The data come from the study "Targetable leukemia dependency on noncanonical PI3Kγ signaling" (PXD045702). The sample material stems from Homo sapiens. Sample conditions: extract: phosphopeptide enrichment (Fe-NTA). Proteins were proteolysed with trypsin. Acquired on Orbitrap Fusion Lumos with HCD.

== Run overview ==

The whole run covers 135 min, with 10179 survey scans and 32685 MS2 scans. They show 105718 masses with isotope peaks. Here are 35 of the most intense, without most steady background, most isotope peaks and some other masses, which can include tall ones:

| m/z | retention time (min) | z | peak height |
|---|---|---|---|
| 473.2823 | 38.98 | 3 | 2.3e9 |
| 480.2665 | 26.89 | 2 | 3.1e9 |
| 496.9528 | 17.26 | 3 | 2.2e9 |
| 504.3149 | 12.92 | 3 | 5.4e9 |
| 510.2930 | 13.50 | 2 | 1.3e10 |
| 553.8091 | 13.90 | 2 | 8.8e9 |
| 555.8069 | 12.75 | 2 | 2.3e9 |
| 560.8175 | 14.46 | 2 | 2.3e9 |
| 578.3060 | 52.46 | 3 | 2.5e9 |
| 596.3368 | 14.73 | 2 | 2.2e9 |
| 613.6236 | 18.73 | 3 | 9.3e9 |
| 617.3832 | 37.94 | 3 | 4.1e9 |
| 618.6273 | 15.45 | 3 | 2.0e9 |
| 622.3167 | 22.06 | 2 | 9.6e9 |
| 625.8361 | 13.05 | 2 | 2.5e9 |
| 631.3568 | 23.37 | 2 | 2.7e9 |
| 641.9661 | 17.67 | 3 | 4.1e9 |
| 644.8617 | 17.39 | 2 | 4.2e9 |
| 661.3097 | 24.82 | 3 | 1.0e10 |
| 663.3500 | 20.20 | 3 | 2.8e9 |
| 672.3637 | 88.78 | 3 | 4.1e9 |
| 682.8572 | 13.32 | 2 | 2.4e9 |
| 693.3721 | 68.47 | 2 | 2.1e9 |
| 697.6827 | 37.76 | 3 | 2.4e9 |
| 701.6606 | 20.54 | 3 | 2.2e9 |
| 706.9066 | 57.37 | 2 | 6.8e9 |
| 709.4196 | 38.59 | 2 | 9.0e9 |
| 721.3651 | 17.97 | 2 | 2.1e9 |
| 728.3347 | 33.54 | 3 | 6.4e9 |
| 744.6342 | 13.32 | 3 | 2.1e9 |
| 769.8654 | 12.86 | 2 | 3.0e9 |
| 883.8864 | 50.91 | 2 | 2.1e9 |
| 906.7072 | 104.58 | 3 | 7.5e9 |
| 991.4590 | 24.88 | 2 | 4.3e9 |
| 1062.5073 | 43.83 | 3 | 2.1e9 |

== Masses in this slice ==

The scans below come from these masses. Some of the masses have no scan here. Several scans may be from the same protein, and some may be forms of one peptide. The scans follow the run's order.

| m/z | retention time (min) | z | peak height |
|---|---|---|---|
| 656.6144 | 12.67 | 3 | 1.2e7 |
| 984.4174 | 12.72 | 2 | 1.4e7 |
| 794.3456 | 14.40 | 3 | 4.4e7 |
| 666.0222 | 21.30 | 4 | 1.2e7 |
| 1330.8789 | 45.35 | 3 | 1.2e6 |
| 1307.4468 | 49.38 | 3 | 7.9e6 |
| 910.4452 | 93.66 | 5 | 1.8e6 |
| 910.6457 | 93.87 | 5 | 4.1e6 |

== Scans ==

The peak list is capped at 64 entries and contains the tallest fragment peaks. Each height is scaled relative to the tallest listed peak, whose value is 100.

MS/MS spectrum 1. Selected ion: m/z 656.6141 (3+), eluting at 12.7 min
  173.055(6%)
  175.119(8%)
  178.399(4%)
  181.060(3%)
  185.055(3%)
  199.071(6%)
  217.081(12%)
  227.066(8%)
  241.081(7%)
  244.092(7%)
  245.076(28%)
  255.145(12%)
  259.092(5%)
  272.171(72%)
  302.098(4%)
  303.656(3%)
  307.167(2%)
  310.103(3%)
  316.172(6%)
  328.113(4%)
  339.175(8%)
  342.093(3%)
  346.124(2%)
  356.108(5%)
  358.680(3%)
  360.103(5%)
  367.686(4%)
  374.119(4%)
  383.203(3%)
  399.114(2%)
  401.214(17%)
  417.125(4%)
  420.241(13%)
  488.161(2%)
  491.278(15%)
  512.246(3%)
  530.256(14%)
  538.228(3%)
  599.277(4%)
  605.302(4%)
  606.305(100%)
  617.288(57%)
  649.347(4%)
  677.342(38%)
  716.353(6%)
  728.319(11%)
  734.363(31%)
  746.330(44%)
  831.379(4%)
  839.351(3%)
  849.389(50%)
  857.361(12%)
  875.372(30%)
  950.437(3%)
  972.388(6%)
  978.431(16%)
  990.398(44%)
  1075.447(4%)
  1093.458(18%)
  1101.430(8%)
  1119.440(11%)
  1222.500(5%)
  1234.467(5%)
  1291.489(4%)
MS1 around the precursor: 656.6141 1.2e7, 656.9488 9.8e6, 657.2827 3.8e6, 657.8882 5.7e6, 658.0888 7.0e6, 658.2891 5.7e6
Annotated peaks: 175.119 [y1]; 272.171 [y2]; 401.214 [y3]; 530.256 [y4]; 617.288 [y5]; 746.330 [y6]; 875.372 [y7]; 990.398 [y8]; 1119.440 [y9]; 1234.467 [y10]; 1291.489 [y11]; 420.241 [b1]; 491.278 [b2]; 606.305 [b3]; 677.342 [b4]; 734.363 [b5]; 849.389 [b6]; 978.431 [b7]; 1093.458 [b8]; 1222.500 [b9]; 255.145 [y2-NH3]; 383.203 [y3-H2O]; 512.246 [y4-H2O]; 599.277 [y5-H2O]; 728.319 [y6-H2O]; 857.361 [y7-H2O]; 972.388 [y8-H2O]; 1101.430 [y9-H2O]; 716.353 [b5-H2O]; 831.379 [b6-H2O]; 1075.447 [b8-H2O]; 649.347 [a4]; 950.437 [a7]; 173.055 [int(GD)]; 199.071 [int(ES-H2O)]; 217.081 [int(ES)]; 227.066 [int(DE-H2O)]; 241.081 [int(EE-H2O)]; 244.092 [int(DAG)]; 245.076 [int(DE)]; 259.092 [int(EE)]; 302.098 [int(GDE)]; 328.113 [int(EES-H2O)]; 342.093 [int(DED-H2O)]; 346.124 [int(EES)]; 356.108 [int(EDE-H2O)]; 360.103 [int(DED)]; 374.119 [int(EDE)]; 417.125 [int(GDED)]
Rank 1: [+304.2071]-DADAGDEDEESEEPR
Assignment confidence: confident

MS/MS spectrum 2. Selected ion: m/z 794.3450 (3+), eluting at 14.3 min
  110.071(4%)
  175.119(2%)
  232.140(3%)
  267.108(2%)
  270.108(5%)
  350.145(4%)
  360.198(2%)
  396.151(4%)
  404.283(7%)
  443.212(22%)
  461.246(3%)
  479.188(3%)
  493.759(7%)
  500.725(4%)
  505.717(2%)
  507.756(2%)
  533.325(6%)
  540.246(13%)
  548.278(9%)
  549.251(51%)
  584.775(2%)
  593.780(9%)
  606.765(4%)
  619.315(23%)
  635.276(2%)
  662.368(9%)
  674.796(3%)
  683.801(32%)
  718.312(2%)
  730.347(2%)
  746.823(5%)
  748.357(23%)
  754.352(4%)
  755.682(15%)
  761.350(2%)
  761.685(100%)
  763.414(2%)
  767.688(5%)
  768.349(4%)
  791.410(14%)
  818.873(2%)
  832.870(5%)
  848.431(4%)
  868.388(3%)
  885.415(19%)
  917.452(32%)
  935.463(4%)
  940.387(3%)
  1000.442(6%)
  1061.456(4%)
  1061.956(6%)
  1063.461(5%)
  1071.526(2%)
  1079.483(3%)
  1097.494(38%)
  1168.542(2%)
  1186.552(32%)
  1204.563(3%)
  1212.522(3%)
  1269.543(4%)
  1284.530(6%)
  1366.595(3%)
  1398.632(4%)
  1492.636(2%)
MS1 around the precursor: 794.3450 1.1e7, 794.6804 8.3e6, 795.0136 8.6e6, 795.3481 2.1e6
Annotated peaks: 175.119 [y1]; 232.140 [y2]; 360.198 [y3]; 461.246 [y4]; 548.278 [y5]; 619.315 [y6]; 748.357 [y7]; 885.415 [y8]; 443.212 [y8²⁺]; 1000.442 [y9]; 500.725 [y9²⁺]; 1097.494 [y10]; 549.251 [y10²⁺]; 1212.522 [y11]; 606.765 [y11²⁺]; 1269.543 [y12]; 635.276 [y12²⁺]; 1366.595 [y13]; 683.801 [y13²⁺]; 404.283 [b1]; 533.325 [b2]; 662.368 [b3]; 791.410 [b4]; 848.431 [b5]; 1284.530 [b9]; 730.347 [y7-H2O]; 868.388 [y8-NH3]; 1079.483 [y10-H2O]; 540.246 [y10-H2O²⁺]; 674.796 [y13-H2O²⁺]; 718.312 [y14-H3PO4²⁺]; 1492.636 [y15-H3PO4]; 746.823 [y15-H3PO4²⁺]; 940.387 [y18-H3PO4²⁺]; 917.452 [b6-H3PO4]; 1071.526 [b8-H3PO4]; 1186.552 [b9-H3PO4]; 1398.632 [b11-H3PO4]; 768.349 [b12-H3PO4²⁺]; 832.870 [b13-H3PO4²⁺]; 763.414 [a4]; 761.685 [p-H3PO4³⁺]; 267.108 [int(HE)]; 270.108 [int(PGD)]; 350.145 [int(PDH)]; 479.188 [int(PDHE)]; 110.071 [imm H]
Rank 1: [+304.2071]-VEEEGS[+79.9663]PGDPDHEASTQGR
Assignment confidence: confident

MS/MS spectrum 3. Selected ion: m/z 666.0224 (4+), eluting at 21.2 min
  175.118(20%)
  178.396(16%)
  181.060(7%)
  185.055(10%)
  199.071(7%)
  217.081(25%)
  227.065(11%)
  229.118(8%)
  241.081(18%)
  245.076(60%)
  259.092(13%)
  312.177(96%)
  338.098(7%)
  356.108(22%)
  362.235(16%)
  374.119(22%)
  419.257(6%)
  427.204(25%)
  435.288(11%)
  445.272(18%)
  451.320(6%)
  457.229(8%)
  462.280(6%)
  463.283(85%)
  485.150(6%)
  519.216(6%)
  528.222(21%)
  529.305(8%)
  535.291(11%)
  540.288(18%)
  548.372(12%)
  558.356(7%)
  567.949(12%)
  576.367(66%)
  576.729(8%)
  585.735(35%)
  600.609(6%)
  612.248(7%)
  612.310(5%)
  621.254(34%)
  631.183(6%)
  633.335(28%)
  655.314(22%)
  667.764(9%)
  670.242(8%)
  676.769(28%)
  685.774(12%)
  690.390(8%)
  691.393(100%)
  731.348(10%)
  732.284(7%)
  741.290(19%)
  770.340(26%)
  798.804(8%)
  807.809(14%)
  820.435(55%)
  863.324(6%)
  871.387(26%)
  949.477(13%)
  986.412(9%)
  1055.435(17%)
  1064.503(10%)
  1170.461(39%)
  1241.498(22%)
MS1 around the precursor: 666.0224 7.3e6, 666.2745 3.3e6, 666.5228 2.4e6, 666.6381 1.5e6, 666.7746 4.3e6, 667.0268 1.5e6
Annotated peaks: 175.118 [y1]; 312.177 [y2]; 427.204 [y3]; 540.288 [y4]; 655.314 [y5]; 770.340 [y6]; 871.387 [y7]; 986.412 [y8]; 670.242 [y11²⁺]; 362.235 [b1]; 463.283 [b2]; 576.367 [b3]; 691.393 [b4]; 820.435 [b5]; 949.477 [b6]; 1064.503 [b7]; 1055.435 [y9-H3PO4]; 528.222 [y9-H3PO4²⁺]; 1170.461 [y10-H3PO4]; 585.735 [y10-H3PO4²⁺]; 1241.498 [y11-H3PO4]; 621.254 [y11-H3PO4²⁺]; 685.774 [y12-H3PO4²⁺]; 807.809 [y14-H3PO4²⁺]; 445.272 [b2-H2O]; 558.356 [b3-H2O]; 435.288 [a2]; 548.372 [a3]; 199.071 [int(DT-H2O)]; 217.081 [int(DT)]; 227.065 [int(DE-H2O)]; 229.118 [int(LD)]; 241.081 [int(EE-H2O)]; 245.076 [int(DE)]; 259.092 [int(EE)]; 356.108 [int(DEE-H2O)]; 374.119 [int(DEE)]
Rank 1: [+304.2071]-GTLDEEDEEADS[+79.9663]DTDDIDHR
Assignment confidence: confident

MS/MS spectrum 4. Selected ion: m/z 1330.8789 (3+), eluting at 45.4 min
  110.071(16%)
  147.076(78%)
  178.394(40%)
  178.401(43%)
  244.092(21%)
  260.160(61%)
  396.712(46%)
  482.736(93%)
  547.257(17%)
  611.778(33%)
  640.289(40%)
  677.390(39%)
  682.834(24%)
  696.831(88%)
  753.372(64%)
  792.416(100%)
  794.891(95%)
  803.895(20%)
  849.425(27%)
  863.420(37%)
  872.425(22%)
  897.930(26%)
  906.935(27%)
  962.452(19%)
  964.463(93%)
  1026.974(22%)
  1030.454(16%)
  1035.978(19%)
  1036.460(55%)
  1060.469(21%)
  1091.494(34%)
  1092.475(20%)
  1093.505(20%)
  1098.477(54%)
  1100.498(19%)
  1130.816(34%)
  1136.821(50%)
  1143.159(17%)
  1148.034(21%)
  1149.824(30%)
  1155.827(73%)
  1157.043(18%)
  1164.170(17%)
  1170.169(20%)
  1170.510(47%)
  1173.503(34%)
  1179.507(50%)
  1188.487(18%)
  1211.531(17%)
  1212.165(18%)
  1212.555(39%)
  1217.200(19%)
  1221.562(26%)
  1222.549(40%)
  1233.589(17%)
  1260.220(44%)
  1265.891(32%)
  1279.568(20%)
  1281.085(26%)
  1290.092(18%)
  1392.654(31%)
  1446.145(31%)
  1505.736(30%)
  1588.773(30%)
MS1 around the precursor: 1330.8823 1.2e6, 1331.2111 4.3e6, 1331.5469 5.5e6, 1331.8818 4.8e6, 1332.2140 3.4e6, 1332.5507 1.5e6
Annotated peaks: no ion series assigned
Rank 1: none found

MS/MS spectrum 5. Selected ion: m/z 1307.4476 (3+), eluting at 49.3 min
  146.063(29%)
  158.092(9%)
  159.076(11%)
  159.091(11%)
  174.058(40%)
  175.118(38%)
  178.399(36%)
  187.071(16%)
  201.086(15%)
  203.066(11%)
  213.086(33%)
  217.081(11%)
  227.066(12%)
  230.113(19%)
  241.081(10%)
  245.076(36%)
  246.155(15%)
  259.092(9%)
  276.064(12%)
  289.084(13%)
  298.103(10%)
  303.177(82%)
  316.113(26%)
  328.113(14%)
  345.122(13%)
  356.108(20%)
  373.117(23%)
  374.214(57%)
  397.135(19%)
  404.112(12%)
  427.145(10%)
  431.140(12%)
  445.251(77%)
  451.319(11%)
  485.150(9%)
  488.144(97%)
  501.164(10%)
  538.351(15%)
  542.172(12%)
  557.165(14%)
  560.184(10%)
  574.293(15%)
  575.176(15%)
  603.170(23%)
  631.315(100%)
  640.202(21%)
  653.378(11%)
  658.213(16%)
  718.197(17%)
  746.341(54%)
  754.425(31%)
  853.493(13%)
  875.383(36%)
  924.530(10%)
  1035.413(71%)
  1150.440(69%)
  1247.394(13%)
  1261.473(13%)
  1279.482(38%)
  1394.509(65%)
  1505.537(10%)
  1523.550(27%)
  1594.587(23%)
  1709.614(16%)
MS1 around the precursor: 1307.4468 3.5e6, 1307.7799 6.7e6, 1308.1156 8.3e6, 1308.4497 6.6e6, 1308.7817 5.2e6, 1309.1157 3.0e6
Annotated peaks: 175.118 [y1]; 246.155 [y2]; 303.177 [y3]; 374.214 [y4]; 445.251 [y5]; 574.293 [y6]; 631.315 [y7]; 746.341 [y8]; 875.383 [y9]; 1035.413 [y10]; 1150.440 [y11]; 1279.482 [y12]; 1394.509 [y13]; 1523.550 [y14]; 1594.587 [y15]; 1709.614 [y16]; 174.058 [b1]; 289.084 [b2]; 404.112 [b3]; 501.164 [b4]; 158.092 [y1-NH3]; 1261.473 [y12-H2O]; 1505.537 [y14-H2O]; 1247.394 [b10-H2O]; 146.063 [a1]; 159.076 [int(DA-CO)]; 187.071 [int(DA)]; 201.086 [int(AE)]; 203.066 [int(DS)]; 213.086 [int(DP)]; 217.081 [int(ED-CO)]; 227.066 [int(ED-H2O)]; 241.081 [int(EE-H2O)]; 245.076 [int(ED)]; 259.092 [int(EE)]; 276.064 [int(DC[+57.0215])]; 298.103 [int(EDA-H2O)]; 316.113 [int(EDA)]; 328.113 [int(DDP)]; 373.117 [int(PDC[+57.0215])]; 431.140 [int(DAED)]; 488.144 [int(DPDC[+57.0215])]; 575.176 [int(PDC[+57.0215]DS)]; 159.091 [imm W]
Rank 1: [+42.0106]-MDDPDC[+57.0215]DSTWEEDEEDAEDAEDEDC[+57.0215]EDGEAAGAR
Assignment confidence: confident

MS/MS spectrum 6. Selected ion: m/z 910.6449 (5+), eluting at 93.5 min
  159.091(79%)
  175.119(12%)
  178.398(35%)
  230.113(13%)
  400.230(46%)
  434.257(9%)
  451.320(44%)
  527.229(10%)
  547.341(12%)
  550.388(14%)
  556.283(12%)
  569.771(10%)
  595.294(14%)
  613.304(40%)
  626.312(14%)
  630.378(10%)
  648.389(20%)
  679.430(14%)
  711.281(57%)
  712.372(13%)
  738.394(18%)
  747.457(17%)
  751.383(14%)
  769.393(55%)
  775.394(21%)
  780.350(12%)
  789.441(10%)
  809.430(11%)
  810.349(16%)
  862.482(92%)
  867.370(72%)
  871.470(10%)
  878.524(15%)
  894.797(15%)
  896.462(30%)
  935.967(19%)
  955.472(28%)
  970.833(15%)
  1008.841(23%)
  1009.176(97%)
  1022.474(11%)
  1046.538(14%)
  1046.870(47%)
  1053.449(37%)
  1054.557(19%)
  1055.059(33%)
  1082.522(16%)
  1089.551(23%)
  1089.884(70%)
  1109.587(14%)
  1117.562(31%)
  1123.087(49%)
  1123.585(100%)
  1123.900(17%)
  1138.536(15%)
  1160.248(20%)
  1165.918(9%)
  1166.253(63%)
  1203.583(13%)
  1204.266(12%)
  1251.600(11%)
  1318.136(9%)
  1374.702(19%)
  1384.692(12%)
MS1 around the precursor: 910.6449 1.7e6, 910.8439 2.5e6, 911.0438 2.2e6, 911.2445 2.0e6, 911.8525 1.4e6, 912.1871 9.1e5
Annotated peaks: 175.119 [y1]; 400.230 [y3]; 711.281 [y6]; 810.349 [y7]; 867.370 [y8]; 1053.449 [y9]; 527.229 [y9²⁺]; 434.257 [b1]; 547.341 [b2]; 648.389 [b3]; 747.457 [b4]; 862.482 [b5]; 1374.702 [b11]; 1054.557 [b17²⁺]; 1123.087 [b18²⁺]; 1008.841 [b25³⁺]; 1046.538 [b26³⁺]; 1089.551 [b27³⁺]; 1165.918 [b29³⁺]; 556.283 [y5-H3PO4]; 613.304 [y6-H3PO4]; 712.372 [y7-H3PO4]; 769.393 [y8-H3PO4]; 955.472 [y9-H3PO4]; 630.378 [b3-H2O]; 230.113 [int(TQ)]; 159.091 [imm W]; 1009.176 [b25³⁺+i]; 1046.870 [b26³⁺+i]; 1055.059 [b17²⁺+i]; 1089.884 [b27³⁺+i]; 1123.585 [b18²⁺+i]; 1166.253 [b29³⁺+i]
Rank 1: [+304.2071]-ELTVDPTAAGDVRPIMHHPPNQIDDLETQWGVGSS[+79.9663]PQR as its M+1 isotope
Assignment confidence: leaning
Other possibilities: [+304.2071]-ELTVDPTAAGDVRPIMHHPPNQIDDLETQWGVGS[+79.9663]SPQR as its M+1 isotope, doubtful

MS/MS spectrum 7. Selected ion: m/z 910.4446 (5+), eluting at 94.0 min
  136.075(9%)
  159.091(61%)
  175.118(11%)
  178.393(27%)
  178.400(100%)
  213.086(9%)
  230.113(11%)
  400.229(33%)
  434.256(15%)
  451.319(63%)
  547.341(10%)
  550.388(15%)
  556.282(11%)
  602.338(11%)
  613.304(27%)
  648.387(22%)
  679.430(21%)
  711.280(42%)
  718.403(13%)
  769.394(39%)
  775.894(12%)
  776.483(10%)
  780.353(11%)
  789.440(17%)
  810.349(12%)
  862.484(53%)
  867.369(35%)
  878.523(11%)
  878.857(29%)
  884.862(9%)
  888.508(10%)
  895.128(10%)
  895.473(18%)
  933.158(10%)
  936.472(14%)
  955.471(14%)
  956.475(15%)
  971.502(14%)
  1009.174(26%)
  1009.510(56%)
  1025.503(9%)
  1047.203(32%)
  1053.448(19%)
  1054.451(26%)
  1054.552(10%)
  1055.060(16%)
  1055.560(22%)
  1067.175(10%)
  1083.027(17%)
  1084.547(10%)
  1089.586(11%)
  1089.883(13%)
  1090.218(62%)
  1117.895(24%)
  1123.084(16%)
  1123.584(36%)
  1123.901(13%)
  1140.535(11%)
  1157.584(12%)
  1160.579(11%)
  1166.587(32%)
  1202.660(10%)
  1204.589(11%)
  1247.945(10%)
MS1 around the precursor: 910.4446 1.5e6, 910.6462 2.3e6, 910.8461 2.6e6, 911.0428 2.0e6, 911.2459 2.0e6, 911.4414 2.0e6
Annotated peaks: 175.118 [y1]; 400.229 [y3]; 711.280 [y6]; 810.349 [y7]; 867.369 [y8]; 1053.448 [y9]; 434.256 [b1]; 547.341 [b2]; 648.387 [b3]; 862.484 [b5]; 1202.660 [b9]; 1054.552 [b17²⁺]; 1123.084 [b18²⁺]; 556.282 [y5-H3PO4]; 613.304 [y6-H3PO4]; 769.394 [y8-H3PO4]; 955.471 [y9-H3PO4]; 159.091 [imm W]; 956.475 [y9-H3PO4+i]; 1055.060 [b17²⁺+i]; 1055.560 [b17²⁺+2i]; 1123.584 [b18²⁺+i]
Rank 1: [+304.2071]-ELTVDPTAAGDVRPIMHHPPNQIDDLETQWGVGSS[+79.9663]PQR
Assignment confidence: leaning
Other possibilities: [+304.2071]-ELTVDPTAAGDVRPIMHHPPNQIDDLETQWGVGS[+79.9663]SPQR, doubtful

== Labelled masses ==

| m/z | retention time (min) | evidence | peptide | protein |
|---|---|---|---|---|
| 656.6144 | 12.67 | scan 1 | [+304.2071]-DADAGDEDEESEEPR | OGFR |
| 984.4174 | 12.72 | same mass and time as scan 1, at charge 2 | [+304.2071]-DADAGDEDEESEEPR | OGFR |
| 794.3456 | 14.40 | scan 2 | [+304.2071]-VEEEGS[+79.9663]PGDPDHEASTQGR | OGFR |
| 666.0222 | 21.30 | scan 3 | [+304.2071]-GTLDEEDEEADS[+79.9663]DTDDIDHR | GPN1 |
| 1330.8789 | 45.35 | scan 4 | unknown | - |
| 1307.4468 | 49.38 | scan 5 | [+42.0106]-MDDPDC[+57.0215]DSTWEEDEEDAEDAEDEDC[+57.0215]EDGEAAGAR | OGFR |
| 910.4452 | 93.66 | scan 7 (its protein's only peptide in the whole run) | [+304.2071]-ELTVDPTAAGDVRPIMHHPPNQIDDLETQWGVGSS[+79.9663]PQR (site uncertain) | KIF2A (rests on one peptide) |
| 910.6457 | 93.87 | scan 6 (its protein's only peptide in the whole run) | [+304.2071]-ELTVDPTAAGDVRPIMHHPPNQIDDLETQWGVGSS[+79.9663]PQR as its M+1 isotope (site uncertain) | KIF2A (rests on one peptide) |

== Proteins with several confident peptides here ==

- Scans 1, 2 and 5: 3 peptides of Opioid growth factor receptor (OGFR, Q9NZT2). These scans cover residues 1-49 and 310-328 of its 677 residues.